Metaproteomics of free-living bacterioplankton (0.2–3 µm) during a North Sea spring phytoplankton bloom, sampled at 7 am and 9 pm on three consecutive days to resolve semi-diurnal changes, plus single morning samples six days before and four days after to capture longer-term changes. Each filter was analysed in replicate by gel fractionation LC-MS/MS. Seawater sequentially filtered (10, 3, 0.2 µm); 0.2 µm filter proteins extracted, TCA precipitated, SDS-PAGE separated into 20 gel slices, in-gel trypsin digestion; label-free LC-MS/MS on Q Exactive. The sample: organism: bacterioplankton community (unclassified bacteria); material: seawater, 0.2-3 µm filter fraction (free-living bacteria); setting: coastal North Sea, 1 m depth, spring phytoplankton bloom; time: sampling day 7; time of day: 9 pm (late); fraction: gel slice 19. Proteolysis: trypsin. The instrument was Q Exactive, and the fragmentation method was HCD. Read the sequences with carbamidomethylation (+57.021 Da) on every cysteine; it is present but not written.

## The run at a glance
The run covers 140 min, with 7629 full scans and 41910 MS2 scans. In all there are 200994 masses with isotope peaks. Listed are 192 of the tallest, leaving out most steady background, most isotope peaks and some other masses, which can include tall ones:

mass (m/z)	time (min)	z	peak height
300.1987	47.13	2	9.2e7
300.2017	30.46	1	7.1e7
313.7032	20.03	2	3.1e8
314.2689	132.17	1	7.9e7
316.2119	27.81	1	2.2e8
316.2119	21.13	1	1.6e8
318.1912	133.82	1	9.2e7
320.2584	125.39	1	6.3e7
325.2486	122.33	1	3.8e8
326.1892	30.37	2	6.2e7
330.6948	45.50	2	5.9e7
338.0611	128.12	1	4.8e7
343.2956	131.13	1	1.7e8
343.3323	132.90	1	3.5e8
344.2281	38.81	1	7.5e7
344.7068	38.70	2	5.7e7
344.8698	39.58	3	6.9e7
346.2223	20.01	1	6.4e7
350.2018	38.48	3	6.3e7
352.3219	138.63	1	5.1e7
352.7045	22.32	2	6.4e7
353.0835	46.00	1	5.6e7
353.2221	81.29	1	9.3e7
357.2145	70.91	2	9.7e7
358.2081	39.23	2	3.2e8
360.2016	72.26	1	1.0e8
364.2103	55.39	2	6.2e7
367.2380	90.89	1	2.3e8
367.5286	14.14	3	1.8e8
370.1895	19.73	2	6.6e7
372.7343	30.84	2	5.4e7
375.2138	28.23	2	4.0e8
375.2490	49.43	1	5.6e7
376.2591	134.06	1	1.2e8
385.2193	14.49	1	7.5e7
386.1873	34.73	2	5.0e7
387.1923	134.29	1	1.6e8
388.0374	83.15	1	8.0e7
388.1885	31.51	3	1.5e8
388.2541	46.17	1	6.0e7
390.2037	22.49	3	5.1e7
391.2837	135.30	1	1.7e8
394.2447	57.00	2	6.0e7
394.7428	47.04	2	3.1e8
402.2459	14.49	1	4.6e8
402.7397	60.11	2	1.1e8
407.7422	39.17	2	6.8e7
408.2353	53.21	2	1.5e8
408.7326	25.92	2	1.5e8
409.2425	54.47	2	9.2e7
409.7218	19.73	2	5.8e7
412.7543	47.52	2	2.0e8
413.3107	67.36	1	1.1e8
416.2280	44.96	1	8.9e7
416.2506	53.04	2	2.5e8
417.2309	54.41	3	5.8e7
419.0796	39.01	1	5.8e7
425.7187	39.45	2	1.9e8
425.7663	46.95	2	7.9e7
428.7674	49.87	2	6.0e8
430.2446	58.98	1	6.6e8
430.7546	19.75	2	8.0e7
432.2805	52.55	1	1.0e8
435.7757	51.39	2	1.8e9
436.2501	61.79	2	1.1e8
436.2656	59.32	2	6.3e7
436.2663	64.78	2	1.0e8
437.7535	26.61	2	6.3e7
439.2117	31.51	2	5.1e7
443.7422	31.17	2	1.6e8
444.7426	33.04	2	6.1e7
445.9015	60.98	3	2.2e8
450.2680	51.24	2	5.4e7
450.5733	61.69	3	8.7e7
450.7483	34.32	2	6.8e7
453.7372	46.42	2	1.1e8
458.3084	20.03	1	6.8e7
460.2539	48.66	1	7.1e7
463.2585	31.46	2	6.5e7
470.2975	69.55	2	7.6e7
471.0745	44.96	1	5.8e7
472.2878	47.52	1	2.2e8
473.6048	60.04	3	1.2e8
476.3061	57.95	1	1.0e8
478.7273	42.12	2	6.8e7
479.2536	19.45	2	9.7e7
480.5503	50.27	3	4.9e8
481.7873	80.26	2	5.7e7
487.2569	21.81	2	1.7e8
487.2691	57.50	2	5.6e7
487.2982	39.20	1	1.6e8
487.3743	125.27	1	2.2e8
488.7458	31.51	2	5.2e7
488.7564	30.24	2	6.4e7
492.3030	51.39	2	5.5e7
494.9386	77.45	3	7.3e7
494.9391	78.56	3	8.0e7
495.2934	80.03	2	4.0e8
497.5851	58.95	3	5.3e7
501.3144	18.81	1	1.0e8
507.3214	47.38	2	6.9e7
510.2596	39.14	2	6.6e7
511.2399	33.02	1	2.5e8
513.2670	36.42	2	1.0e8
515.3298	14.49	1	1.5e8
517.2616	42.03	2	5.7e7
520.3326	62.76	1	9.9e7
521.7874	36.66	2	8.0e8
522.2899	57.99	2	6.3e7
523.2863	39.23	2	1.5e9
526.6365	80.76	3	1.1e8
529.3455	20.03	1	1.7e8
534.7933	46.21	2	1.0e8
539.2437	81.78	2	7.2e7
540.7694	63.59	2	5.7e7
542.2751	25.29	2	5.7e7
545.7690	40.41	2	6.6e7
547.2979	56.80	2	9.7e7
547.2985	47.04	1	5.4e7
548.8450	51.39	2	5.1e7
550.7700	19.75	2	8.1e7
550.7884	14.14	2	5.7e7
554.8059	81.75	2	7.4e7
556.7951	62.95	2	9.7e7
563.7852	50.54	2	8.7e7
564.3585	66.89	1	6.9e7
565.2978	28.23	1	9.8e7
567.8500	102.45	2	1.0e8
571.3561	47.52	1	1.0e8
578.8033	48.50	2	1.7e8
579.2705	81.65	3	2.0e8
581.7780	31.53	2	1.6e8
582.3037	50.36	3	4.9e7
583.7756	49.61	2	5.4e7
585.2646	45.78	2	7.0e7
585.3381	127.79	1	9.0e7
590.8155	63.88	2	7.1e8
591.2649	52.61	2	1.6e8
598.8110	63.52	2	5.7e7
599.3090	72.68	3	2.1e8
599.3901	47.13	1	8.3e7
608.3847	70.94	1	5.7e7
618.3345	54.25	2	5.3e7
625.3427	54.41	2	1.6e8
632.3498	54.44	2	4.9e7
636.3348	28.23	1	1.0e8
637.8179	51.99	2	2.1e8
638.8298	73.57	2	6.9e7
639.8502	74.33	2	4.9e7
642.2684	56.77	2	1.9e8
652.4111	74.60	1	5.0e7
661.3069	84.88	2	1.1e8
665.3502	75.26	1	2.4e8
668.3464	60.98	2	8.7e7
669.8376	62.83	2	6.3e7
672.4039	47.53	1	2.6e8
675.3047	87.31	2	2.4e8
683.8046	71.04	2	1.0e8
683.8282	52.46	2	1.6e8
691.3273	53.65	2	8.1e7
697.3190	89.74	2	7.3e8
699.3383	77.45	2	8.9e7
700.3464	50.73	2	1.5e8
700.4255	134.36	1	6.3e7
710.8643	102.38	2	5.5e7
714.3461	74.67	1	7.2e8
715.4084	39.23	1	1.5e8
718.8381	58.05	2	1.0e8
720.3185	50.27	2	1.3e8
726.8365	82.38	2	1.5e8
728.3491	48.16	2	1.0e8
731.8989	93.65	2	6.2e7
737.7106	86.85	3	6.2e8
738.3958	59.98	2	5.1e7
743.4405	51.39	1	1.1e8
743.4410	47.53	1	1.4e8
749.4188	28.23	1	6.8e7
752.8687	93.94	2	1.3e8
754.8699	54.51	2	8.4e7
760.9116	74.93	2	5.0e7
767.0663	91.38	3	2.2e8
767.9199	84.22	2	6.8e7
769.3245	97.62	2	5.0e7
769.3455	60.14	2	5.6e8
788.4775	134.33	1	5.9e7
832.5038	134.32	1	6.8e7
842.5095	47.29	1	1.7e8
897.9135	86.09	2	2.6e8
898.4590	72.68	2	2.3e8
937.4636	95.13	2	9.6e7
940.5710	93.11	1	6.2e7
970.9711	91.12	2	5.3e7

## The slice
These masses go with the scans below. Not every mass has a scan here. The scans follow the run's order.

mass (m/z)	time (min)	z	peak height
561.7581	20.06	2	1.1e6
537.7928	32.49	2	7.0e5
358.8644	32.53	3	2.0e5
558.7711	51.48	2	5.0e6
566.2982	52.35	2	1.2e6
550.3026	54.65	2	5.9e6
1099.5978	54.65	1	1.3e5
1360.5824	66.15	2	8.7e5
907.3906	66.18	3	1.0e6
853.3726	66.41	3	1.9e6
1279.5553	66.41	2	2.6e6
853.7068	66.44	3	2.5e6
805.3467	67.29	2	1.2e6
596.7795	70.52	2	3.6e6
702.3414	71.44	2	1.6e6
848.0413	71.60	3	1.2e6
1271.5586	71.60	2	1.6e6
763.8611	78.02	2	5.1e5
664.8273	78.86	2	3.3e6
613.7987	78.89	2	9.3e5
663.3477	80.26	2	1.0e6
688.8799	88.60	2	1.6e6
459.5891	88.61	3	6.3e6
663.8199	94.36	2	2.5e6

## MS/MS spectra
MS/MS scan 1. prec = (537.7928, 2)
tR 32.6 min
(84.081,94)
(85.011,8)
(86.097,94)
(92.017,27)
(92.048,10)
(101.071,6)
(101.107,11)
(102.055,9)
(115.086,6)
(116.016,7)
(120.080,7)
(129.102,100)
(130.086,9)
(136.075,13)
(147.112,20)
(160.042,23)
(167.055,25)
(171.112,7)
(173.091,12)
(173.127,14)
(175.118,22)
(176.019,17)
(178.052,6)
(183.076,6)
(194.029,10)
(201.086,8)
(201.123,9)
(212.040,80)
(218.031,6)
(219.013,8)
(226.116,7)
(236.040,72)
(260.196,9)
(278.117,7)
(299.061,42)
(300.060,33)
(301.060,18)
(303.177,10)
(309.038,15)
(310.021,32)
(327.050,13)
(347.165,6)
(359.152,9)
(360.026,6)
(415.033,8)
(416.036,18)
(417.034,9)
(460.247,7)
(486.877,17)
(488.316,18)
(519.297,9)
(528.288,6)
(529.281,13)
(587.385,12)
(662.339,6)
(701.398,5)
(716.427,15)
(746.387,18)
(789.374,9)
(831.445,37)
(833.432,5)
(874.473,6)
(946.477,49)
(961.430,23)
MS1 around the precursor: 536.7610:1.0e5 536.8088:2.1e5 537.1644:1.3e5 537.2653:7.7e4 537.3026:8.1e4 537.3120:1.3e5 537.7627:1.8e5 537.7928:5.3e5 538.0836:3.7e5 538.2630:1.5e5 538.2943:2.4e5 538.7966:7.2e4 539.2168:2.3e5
Annotated peaks: 175.12 [y1], 488.32 [y4], 587.39 [y5], 716.43 [y6], 831.45 [y7], 946.48 [y8], 359.15 [b3], 226.12 [b2-H2O], 101.11 [a1], 529.28 [precursor-NH3^2], 84.08 [Imm-K-NH3], 86.10 [Imm-L/I], 102.06 [Imm-E]
Likeliest peptide: KDDEVVITR (0.98)

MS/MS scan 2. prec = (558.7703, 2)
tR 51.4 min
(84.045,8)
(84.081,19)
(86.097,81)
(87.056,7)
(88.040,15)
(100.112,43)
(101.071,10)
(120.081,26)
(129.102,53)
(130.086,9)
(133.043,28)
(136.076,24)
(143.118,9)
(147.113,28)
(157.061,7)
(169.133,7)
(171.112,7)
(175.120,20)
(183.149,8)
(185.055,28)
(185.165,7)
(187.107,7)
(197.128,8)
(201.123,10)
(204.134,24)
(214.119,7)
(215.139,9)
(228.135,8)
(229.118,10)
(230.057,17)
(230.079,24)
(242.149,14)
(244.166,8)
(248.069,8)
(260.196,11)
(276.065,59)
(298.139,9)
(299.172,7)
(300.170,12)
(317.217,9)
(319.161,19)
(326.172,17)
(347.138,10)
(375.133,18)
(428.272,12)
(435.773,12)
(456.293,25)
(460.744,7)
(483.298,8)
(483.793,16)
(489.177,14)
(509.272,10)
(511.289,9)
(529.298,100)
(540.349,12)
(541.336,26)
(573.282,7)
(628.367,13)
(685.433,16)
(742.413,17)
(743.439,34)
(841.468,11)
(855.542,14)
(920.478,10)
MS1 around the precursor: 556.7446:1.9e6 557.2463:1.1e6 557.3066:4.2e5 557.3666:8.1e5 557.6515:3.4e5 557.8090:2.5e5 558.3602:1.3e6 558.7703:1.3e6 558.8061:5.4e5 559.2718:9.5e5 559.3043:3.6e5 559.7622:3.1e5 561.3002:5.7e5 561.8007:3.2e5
Annotated peaks: 147.11 [y1], 204.13 [y2], 319.16 [y3], 529.30 [y5], 628.37 [y6], 742.41 [y7], 276.07 [b2], 375.13 [b3], 489.18 [b4], 129.10 [y1-H2O], 130.09 [y1-NH3], 187.11 [y2-NH3], 511.29 [y5-H2O], 133.04 [a1], 248.07 [a2], 347.14 [a3], 326.17 [PLD internal], 84.08 [Imm-K-NH3], 86.10 [Imm-L/I], 87.06 [Imm-N], 88.04 [Imm-D]
Likeliest peptide: CDVNVPLDGK (0.99)

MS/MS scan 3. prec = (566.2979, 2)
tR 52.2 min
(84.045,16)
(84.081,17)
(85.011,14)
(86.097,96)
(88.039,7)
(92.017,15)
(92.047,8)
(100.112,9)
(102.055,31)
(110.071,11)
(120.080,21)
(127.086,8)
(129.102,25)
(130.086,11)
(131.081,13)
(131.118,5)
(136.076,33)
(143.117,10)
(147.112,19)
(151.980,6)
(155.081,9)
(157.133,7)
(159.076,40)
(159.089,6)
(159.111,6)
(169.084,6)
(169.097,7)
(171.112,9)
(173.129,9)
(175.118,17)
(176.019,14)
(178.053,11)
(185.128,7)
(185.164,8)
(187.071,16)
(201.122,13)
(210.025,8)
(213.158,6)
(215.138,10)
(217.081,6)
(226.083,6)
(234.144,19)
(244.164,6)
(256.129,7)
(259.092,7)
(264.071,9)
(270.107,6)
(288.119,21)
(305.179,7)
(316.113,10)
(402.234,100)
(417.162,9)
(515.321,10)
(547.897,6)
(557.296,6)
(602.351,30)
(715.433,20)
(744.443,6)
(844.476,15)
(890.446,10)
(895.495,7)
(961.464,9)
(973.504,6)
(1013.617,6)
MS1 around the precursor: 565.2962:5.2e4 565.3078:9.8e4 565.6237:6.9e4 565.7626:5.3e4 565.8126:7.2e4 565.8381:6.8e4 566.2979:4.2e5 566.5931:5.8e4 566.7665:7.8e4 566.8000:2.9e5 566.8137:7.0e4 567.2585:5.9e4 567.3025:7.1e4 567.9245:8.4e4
Annotated peaks: 147.11 [y1], 234.14 [y2], 305.18 [y3], 402.23 [y4], 515.32 [y5], 602.35 [y6], 715.43 [y7], 844.48 [y8], 159.08 [b2], 288.12 [b3], 417.16 [b4], 129.10 [y1-H2O], 130.09 [y1-NH3], 270.11 [b3-H2O], 131.08 [a2], 557.30 [precursor-H2O^2], 169.10 [PA internal], 173.13 [LS-CO internal], 187.07 [GE internal], 201.12 [LS internal], 256.13 [PAS internal], 259.09 [EE internal], 316.11 [GEE internal], 84.05 [Imm-E-H2O], 84.08 [Imm-K-NH3], 86.10 [Imm-L/I], 102.06 [Imm-E]
Likeliest peptide: TGEELSIPASK (0.99)

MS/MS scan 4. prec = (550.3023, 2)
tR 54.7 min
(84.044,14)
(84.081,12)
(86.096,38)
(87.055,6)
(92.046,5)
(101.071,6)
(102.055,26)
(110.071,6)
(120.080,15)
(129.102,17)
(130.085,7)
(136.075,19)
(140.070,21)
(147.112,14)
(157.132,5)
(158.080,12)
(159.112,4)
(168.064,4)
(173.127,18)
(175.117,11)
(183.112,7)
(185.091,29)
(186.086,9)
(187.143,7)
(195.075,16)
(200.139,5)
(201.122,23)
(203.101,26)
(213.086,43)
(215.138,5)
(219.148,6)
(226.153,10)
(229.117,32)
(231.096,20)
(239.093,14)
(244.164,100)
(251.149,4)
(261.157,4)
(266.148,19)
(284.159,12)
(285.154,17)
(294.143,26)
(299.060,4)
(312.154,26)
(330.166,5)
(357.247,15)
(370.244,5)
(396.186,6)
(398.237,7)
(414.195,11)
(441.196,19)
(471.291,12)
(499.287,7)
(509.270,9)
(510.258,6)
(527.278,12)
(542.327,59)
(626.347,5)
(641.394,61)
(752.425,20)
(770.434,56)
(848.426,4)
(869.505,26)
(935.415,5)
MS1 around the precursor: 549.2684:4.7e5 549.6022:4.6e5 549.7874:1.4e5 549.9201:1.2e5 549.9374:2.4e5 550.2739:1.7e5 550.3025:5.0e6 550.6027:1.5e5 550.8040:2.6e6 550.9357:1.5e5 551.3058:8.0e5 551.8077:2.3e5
Annotated peaks: 147.11 [y1], 244.16 [y2], 357.25 [y3], 471.29 [y4], 542.33 [y5], 641.39 [y6], 770.43 [y7], 869.51 [y8], 231.10 [b2], 330.17 [b3], 129.10 [y1-H2O], 130.09 [y1-NH3], 226.15 [y2-H2O], 752.43 [y7-H2O], 213.09 [b2-H2O], 312.15 [b3-H2O], 441.20 [b4-H2O], 102.06 [a1], 203.10 [a2], 173.13 [TV-CO internal], 183.11 [TV-H2O internal], 186.09 [AN internal], 201.12 [TV internal], 229.12 [VE internal], 285.15 [VAN internal], 398.24 [VANL internal], 414.20 [EVAN internal], 84.04 [Imm-E-H2O], 84.08 [Imm-K-NH3], 86.10 [Imm-L/I], 87.06 [Imm-N]
Likeliest peptide: ETVEVANLPK (0.99)

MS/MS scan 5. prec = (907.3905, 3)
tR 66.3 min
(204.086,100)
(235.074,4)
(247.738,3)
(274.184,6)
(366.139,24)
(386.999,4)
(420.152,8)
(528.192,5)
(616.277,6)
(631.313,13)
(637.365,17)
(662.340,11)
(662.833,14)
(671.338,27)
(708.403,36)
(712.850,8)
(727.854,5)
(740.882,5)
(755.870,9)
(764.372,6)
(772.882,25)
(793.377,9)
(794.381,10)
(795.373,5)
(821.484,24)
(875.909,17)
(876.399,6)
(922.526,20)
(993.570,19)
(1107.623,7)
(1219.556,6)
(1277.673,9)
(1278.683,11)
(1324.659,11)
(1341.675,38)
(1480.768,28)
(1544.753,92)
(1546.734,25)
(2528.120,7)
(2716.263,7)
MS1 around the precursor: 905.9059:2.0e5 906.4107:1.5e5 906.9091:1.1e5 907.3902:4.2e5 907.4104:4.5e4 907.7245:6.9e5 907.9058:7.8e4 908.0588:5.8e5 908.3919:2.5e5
Annotated peaks: 274.18 [y2], 637.37 [y5], 708.40 [y6], 821.48 [y7], 922.53 [y8], 993.57 [y9], 1107.62 [y10], 235.07 [b2], 420.15 [b4], 616.28 [b6-H2O], 204.09 [oxonium HexNAc], 366.14 [oxonium HexHexNAc], 528.19 [oxonium Hex2HexNAc], 671.34 [Y0^2], 772.88 [Y1^2], 1341.68 [Y0], 1544.75 [Y1]
Likeliest peptide: M[Oxidation]SN[Glycan:HexNAc2Hex6]ATLASYIVR (0.90)

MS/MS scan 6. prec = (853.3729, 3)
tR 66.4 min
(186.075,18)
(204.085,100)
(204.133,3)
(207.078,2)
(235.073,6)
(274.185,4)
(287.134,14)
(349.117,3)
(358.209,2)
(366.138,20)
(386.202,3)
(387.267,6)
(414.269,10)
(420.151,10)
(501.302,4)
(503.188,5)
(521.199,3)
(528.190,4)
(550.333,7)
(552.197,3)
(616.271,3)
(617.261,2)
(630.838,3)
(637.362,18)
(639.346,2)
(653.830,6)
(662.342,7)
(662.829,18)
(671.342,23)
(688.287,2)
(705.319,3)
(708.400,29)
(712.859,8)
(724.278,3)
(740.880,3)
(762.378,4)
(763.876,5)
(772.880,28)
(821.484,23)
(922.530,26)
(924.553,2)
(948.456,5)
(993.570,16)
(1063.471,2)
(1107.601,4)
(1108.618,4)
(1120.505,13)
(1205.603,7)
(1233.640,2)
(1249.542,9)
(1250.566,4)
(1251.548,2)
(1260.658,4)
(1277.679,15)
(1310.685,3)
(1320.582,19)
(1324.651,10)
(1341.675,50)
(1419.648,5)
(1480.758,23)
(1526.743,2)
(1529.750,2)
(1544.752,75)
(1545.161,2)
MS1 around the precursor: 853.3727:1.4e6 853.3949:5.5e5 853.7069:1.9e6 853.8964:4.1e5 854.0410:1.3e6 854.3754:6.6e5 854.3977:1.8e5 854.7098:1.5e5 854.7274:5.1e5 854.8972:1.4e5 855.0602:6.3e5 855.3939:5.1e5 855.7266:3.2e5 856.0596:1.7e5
Annotated peaks: 274.19 [y2], 387.27 [y3], 550.33 [y4], 637.36 [y5], 708.40 [y6], 821.48 [y7], 922.53 [y8], 993.57 [y9], 1107.60 [y10], 235.07 [b2], 349.12 [b3], 420.15 [b4], 521.20 [b5], 705.32 [b7], 503.19 [b5-H2O], 616.27 [b6-H2O], 617.26 [b6-NH3], 688.29 [b7-NH3], 207.08 [a2], 186.08 [oxonium HexNAc-H2O], 204.09 [oxonium HexNAc], 366.14 [oxonium HexHexNAc], 528.19 [oxonium Hex2HexNAc], 671.34 [Y0^2], 772.88 [Y1^2], 1341.68 [Y0], 1544.75 [Y1], 287.13 [NAT internal]
Likeliest peptide: M[Oxidation]SN[Glycan:HexNAc2Hex5]ATLASYIVR (0.90)

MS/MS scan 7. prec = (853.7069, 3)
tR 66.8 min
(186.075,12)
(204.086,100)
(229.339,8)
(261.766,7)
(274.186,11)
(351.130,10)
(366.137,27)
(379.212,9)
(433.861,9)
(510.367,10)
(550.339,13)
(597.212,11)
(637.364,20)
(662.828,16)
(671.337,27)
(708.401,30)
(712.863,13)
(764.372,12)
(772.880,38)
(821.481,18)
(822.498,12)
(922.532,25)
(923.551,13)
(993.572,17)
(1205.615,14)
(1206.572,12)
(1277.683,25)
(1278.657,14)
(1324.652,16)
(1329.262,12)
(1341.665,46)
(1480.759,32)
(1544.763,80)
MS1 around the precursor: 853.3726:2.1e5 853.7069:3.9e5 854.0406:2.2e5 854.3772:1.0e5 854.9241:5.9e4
Annotated peaks: 274.19 [y2], 637.36 [y5], 708.40 [y6], 821.48 [y7], 922.53 [y8], 993.57 [y9], 186.08 [oxonium HexNAc-H2O], 204.09 [oxonium HexNAc], 366.14 [oxonium HexHexNAc], 671.34 [Y0^2], 772.88 [Y1^2], 1544.76 [Y1]
Likeliest peptide: M[Oxidation]SN[Glycan:HexNAc2Hex5]ATLASYIVR as its M+1 isotope (0.90)

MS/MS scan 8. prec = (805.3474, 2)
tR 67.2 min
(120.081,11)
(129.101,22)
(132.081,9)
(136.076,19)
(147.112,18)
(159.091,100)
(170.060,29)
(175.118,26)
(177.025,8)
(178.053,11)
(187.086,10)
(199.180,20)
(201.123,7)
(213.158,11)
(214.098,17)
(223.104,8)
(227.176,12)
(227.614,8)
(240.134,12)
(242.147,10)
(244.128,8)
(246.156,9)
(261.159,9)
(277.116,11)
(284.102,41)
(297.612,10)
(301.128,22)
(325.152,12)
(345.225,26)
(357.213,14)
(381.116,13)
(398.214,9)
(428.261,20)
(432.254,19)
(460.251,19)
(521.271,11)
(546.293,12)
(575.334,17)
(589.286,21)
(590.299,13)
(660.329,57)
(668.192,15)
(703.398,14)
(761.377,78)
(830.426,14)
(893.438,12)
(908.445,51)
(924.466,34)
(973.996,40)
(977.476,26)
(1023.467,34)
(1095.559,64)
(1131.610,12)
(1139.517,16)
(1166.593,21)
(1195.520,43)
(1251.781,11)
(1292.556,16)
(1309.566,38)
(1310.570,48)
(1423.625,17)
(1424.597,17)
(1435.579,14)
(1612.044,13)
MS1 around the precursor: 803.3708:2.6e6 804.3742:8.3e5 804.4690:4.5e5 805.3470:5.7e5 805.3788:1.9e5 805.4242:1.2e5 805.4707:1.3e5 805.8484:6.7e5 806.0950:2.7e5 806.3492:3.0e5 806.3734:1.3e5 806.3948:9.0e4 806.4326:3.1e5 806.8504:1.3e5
Annotated peaks: 175.12 [y1], 246.16 [y2], 345.23 [y3], 460.25 [y4], 589.29 [y5], 660.33 [y6], 761.38 [y7], 908.45 [y8], 1023.47 [y9], 1195.52 [y11], 1309.57 [y12], 301.13 [b2], 1435.58 [b13], 284.10 [b2-NH3], 120.08 [Imm-F], 159.09 [Imm-W], 1310.57 [y12+i]
Likeliest peptide: WNNGDDFTAEDVAR (0.99)

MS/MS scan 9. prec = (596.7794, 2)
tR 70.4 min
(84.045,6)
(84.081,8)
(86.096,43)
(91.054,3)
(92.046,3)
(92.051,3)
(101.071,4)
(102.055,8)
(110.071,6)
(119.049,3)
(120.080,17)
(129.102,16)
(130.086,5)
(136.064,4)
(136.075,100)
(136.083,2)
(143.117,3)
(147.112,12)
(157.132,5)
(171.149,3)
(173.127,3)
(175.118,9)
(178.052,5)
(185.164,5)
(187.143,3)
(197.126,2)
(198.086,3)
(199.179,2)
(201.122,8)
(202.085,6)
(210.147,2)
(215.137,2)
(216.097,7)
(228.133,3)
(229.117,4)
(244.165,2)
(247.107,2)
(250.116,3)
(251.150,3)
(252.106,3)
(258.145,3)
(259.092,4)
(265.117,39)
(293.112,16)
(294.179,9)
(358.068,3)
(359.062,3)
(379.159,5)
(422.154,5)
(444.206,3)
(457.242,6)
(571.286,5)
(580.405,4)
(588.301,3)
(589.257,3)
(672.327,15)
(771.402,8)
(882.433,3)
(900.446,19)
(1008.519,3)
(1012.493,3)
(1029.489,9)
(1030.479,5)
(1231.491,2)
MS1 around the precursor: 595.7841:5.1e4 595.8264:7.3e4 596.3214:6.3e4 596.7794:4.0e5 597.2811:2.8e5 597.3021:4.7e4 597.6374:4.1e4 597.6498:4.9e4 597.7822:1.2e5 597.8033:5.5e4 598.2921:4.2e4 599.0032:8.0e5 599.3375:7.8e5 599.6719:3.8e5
Annotated peaks: 147.11 [y1], 294.18 [y2], 457.24 [y3], 571.29 [y4], 672.33 [y5], 771.40 [y6], 900.45 [y7], 1029.49 [y8], 293.11 [b2], 422.15 [b3], 129.10 [y1-H2O], 130.09 [y1-NH3], 882.43 [y7-H2O], 265.12 [a2], 173.13 [VT-CO internal], 198.09 [TN-H2O internal], 201.12 [VT internal], 216.10 [TN internal], 229.12 [EV internal], 259.09 [EE internal], 379.16 [TNY internal], 444.21 [EVTN internal], 84.05 [Imm-E-H2O], 84.08 [Imm-K-NH3], 102.06 [Imm-E], 120.08 [Imm-F], 136.08 [Imm-Y]
Likeliest peptide: YEEVTNYFK (0.99)

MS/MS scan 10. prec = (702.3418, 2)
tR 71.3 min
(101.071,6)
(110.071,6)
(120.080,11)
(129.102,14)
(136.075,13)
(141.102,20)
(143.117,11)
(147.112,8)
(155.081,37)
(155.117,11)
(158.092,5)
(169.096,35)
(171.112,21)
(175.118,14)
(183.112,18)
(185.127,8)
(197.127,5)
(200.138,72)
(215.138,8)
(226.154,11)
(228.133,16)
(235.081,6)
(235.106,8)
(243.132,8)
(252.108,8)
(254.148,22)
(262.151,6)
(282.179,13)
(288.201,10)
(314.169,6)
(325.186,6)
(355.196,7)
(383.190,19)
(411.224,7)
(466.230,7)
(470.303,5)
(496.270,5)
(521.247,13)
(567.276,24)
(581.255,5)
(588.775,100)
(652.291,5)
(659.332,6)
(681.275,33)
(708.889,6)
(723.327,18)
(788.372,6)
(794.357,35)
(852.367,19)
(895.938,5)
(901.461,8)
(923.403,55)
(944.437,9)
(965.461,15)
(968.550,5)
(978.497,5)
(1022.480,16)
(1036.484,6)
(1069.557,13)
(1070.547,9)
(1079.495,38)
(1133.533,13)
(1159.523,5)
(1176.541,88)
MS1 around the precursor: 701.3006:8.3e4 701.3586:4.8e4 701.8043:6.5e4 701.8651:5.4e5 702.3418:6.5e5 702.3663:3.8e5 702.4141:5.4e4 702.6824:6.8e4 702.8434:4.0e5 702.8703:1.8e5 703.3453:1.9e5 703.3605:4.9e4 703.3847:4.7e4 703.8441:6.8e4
Annotated peaks: 175.12 [y1], 262.15 [y2], 521.25 [y4], 681.28 [y5], 794.36 [y6], 923.40 [y7], 1022.48 [y8], 1079.50 [y9], 1176.54 [y10], 588.78 [y10^2], 228.13 [b2], 325.19 [b3], 158.09 [y1-NH3], 1159.52 [y10-NH3], 200.14 [a2], 155.08 [PG internal], 215.14 [EL-CO internal], 243.13 [EL internal], 254.15 [PGV internal], 383.19 [PGVE internal], 496.27 [PGVEL internal]
Likeliest peptide: NLPGVELCCVSR (0.99)
Probable second peptide in the scan: GLVPAIEAADAM[Oxidation]TK (2+, m/z 701.87): 147.11 [y1], 171.11 [b2], 466.23 [y4], 581.26 [y5], 652.29 [y6], 723.33 [y7], 852.37 [y8], 965.46 [y9]

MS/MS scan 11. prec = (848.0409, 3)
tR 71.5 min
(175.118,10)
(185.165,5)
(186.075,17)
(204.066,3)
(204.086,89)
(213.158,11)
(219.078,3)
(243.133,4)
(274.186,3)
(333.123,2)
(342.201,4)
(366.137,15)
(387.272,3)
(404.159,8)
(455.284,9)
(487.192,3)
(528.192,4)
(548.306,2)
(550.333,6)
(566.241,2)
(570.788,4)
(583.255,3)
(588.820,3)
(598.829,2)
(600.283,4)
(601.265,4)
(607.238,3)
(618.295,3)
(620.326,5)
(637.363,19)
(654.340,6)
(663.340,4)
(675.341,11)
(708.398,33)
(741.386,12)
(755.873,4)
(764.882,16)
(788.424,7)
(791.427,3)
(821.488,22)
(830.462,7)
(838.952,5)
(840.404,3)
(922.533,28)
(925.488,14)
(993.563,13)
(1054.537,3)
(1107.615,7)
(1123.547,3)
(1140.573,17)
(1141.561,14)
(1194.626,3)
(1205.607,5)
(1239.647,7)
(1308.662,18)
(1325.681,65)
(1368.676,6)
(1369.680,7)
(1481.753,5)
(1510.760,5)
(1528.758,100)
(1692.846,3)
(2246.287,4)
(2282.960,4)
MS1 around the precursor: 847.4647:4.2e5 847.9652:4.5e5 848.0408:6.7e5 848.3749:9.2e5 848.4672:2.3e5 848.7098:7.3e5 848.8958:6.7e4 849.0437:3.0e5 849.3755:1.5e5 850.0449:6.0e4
Annotated peaks: 175.12 [y1], 274.19 [y2], 387.27 [y3], 550.33 [y4], 637.36 [y5], 708.40 [y6], 821.49 [y7], 922.53 [y8], 993.56 [y9], 1107.62 [y10], 1194.63 [y11], 219.08 [b2], 333.12 [b3], 404.16 [b4], 618.30 [b6], 588.82 [y11-H2O^2], 487.19 [b5-H2O], 600.28 [b6-H2O], 601.27 [b6-NH3], 186.08 [oxonium HexNAc-H2O], 204.09 [oxonium HexNAc], 366.14 [oxonium HexHexNAc], 528.19 [oxonium Hex2HexNAc], 663.34 [Y0^2], 764.88 [Y1^2], 1325.68 [Y0], 1528.76 [Y1], 185.17 [IV-CO internal], 213.16 [IV internal]
Likeliest peptide: MSN[Glycan:HexNAc2Hex5]ATLASYIVR (0.90)

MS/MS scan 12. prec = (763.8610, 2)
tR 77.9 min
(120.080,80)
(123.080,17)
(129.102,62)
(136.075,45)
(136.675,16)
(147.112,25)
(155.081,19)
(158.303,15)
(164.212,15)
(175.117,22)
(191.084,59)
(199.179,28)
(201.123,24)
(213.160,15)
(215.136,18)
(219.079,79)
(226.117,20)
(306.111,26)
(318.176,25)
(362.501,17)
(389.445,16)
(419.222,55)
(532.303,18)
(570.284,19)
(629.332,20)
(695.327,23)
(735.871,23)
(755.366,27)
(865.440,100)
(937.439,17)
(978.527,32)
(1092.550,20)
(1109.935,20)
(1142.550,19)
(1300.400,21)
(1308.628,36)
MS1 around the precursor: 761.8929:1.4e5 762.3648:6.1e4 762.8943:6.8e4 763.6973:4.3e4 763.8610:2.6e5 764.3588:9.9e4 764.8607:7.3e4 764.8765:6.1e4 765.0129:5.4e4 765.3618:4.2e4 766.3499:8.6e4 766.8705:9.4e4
Annotated peaks: 147.11 [y1], 318.18 [y3], 419.22 [y4], 532.30 [y5], 865.44 [y8], 978.53 [y9], 1092.55 [y10], 1308.63 [y12], 219.08 [b2], 306.11 [b3], 129.10 [y1-H2O], 155.08 [b2-CH4SO], 191.08 [a2], 215.14 [LT internal], 120.08 [Imm-F]
Likeliest peptide: M[Oxidation]ASENLGEFLTGNK (0.50) or M[Oxidation]ASENLGEFITGNK (0.50)

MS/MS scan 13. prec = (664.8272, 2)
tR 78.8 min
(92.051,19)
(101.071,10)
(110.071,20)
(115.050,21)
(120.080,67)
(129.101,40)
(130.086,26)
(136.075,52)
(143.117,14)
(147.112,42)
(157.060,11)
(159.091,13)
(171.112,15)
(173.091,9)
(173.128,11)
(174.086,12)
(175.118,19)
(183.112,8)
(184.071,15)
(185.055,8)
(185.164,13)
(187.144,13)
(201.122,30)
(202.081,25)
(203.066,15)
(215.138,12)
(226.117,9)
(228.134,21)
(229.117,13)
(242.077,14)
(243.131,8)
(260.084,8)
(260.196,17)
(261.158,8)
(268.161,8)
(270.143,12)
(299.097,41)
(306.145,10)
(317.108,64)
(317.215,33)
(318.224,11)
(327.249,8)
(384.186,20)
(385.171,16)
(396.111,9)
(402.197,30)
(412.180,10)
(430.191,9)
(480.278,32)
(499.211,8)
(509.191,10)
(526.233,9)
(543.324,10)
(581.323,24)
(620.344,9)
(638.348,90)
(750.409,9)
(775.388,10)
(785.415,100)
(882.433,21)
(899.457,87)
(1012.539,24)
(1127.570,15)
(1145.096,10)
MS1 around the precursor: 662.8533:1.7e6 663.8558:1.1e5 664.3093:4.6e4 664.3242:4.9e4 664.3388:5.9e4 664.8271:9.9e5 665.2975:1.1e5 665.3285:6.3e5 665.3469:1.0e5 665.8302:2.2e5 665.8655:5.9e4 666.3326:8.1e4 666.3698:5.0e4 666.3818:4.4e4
Annotated peaks: 147.11 [y1], 260.20 [y2], 317.22 [y3], 480.28 [y4], 581.32 [y5], 638.35 [y6], 785.42 [y7], 899.46 [y8], 1012.54 [y9], 1127.57 [y10], 115.05 [b2], 202.08 [b3], 317.11 [b4], 430.19 [b5], 129.10 [y1-H2O], 130.09 [y1-NH3], 620.34 [y6-H2O], 882.43 [y8-NH3], 184.07 [b3-H2O], 299.10 [b4-H2O], 412.18 [b5-H2O], 174.09 [a3], 402.20 [a5], 143.12 [GL-CO internal], 171.11 [GL internal], 185.06 [SD-H2O internal], 201.12 [DL-CO internal], 203.07 [SD internal], 228.13 [LN internal], 229.12 [DL internal], 242.08 [GSD-H2O internal], 260.08 [GSD internal], 306.15 [FGT internal], 120.08 [Imm-F], 136.08 [Imm-Y]
Likeliest peptide: GGSDLNFGTYGLK (0.99)

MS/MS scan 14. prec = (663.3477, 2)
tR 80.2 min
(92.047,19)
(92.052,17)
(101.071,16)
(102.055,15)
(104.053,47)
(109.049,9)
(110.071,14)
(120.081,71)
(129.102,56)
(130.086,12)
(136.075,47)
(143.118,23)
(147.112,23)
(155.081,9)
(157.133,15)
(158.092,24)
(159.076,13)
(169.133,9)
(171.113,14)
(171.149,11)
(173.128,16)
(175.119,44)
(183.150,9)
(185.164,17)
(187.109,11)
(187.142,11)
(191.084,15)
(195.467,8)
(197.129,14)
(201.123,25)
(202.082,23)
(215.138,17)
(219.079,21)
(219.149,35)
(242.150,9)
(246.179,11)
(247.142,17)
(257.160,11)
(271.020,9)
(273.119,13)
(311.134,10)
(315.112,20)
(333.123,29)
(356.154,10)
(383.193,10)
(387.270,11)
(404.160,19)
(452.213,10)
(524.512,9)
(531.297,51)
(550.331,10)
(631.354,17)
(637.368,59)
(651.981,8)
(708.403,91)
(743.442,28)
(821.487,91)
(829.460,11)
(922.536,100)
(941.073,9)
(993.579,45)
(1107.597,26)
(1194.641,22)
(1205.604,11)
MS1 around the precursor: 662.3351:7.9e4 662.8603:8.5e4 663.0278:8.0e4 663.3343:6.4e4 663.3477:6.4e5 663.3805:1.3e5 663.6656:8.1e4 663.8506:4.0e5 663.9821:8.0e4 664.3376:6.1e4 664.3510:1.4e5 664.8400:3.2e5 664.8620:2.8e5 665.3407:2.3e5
Annotated peaks: 175.12 [y1], 387.27 [y3], 550.33 [y4], 637.37 [y5], 708.40 [y6], 821.49 [y7], 922.54 [y8], 993.58 [y9], 1194.64 [y11], 219.08 [b2], 333.12 [b3], 404.16 [b4], 158.09 [y1-NH3], 257.16 [y2-NH3], 315.11 [b3-H2O], 191.08 [a2], 159.08 [AS internal], 187.14 [TL-CO internal], 197.13 [TL-H2O internal], 202.08 [SN internal], 215.14 [TL internal], 273.12 [SNA internal], 104.05 [Imm-M], 136.08 [Imm-Y]
Likeliest peptide: MSNATLASYIVR (0.99)

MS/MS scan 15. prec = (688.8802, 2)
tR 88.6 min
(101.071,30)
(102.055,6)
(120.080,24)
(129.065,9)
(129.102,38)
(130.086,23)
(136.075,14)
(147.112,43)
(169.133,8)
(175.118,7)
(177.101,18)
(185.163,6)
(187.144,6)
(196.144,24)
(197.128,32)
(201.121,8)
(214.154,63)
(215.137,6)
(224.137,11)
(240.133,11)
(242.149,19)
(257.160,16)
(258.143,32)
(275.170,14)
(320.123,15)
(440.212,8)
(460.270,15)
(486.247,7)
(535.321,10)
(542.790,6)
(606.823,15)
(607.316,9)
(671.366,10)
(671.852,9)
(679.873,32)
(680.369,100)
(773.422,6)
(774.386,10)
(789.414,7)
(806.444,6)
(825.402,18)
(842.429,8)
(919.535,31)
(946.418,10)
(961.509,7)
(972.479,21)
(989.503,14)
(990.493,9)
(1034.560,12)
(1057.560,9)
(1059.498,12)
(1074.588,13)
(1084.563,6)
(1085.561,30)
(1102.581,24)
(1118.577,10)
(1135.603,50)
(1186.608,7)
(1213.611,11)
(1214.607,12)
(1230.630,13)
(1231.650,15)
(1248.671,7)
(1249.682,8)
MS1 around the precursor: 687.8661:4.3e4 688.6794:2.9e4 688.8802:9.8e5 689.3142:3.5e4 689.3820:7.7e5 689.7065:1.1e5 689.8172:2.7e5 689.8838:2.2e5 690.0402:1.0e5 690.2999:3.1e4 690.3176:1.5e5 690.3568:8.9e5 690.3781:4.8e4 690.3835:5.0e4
Annotated peaks: 147.11 [y1], 275.17 [y2], 535.32 [y4], 806.44 [y6], 919.54 [y7], 460.27 [y7^2], 1034.56 [y8], 1135.60 [y9], 1248.67 [y10], 242.15 [b2], 842.43 [b7], 989.50 [b8], 1102.58 [b9], 1230.63 [b10], 129.10 [y1-H2O], 130.09 [y1-NH3], 257.16 [y2-H2O], 258.14 [y2-NH3], 789.41 [y6-NH3], 1118.58 [y9-NH3], 1231.65 [y10-NH3], 224.14 [b2-H2O], 440.21 [b4-H2O], 825.40 [b7-NH3], 972.48 [b8-NH3], 486.25 [b8-H2O^2], 1084.56 [b9-H2O], 1085.56 [b9-NH3], 542.79 [b9-H2O^2], 1213.61 [b10-NH3], 606.82 [b10-H2O^2], 607.32 [b10-NH3^2], 101.07 [a1], 214.15 [a2], 961.51 [a8], 1074.59 [a9], 679.87 [precursor-H2O^2], 680.37 [precursor-NH3^2], 187.14 [IT-CO internal], 197.13 [IT-H2O internal], 215.14 [IT internal], 120.08 [Imm-F], 1214.61 [b10-NH3+i], 1249.68 [y10+i]
Likeliest peptide: QITDIRDFLQK (0.99)

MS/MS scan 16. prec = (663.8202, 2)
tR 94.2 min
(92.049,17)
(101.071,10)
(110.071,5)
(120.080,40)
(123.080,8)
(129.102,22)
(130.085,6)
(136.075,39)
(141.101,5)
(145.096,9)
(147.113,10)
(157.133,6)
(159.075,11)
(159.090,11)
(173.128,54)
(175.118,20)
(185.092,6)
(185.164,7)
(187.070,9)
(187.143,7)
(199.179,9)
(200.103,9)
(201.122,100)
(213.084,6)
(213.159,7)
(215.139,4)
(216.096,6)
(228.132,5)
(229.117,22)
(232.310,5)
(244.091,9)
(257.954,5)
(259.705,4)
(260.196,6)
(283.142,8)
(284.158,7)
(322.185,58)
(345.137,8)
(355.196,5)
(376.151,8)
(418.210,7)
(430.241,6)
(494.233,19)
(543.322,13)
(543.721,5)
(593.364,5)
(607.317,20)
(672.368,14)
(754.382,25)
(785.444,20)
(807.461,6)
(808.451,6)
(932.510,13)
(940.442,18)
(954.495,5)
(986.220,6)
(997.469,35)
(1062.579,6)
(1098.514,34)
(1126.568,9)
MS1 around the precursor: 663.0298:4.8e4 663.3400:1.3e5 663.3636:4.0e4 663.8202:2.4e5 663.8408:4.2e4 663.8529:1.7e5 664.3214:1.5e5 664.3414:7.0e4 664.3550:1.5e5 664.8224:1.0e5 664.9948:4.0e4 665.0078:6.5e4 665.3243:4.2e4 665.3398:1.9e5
Annotated peaks: 175.12 [y1], 322.19 [y2], 494.23 [y4], 607.32 [y5], 754.38 [y6], 940.44 [y8], 997.47 [y9], 1098.51 [y10], 229.12 [b2], 201.12 [a2], 159.08 [TG internal], 187.07 [GE internal], 187.14 [IT-CO internal], 215.14 [IT internal], 216.10 [TGG internal], 244.09 [GGE internal], 345.14 [TGGE internal], 120.08 [Imm-F]
Likeliest peptide: DITGGEFIGDFR (0.99)

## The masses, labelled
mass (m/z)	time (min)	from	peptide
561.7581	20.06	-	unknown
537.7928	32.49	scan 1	KDDEVVITR
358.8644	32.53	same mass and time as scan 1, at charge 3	KDDEVVITR
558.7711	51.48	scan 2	CDVNVPLDGK
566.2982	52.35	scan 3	TGEELSIPASK
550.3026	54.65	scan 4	ETVEVANLPK
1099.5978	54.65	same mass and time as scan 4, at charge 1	ETVEVANLPK
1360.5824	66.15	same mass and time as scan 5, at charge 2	M[Oxidation]SN[Glycan:HexNAc2Hex6]ATLASYIVR
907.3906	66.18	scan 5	M[Oxidation]SN[Glycan:HexNAc2Hex6]ATLASYIVR
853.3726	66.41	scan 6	M[Oxidation]SN[Glycan:HexNAc2Hex5]ATLASYIVR
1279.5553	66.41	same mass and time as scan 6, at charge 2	M[Oxidation]SN[Glycan:HexNAc2Hex5]ATLASYIVR
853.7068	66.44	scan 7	M[Oxidation]SN[Glycan:HexNAc2Hex5]ATLASYIVR as its M+1 isotope
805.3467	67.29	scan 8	WNNGDDFTAEDVAR
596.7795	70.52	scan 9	YEEVTNYFK
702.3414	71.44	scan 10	NLPGVELCCVSR
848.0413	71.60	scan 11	MSN[Glycan:HexNAc2Hex5]ATLASYIVR
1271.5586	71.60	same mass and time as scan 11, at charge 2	MSN[Glycan:HexNAc2Hex5]ATLASYIVR
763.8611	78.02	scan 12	M[Oxidation]ASENLGEFLTGNK (I or L uncertain)
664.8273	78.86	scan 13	GGSDLNFGTYGLK
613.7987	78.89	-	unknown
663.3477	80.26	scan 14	MSNATLASYIVR
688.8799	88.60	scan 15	QITDIRDFLQK
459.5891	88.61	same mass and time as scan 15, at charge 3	QITDIRDFLQK
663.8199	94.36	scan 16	DITGGEFIGDFR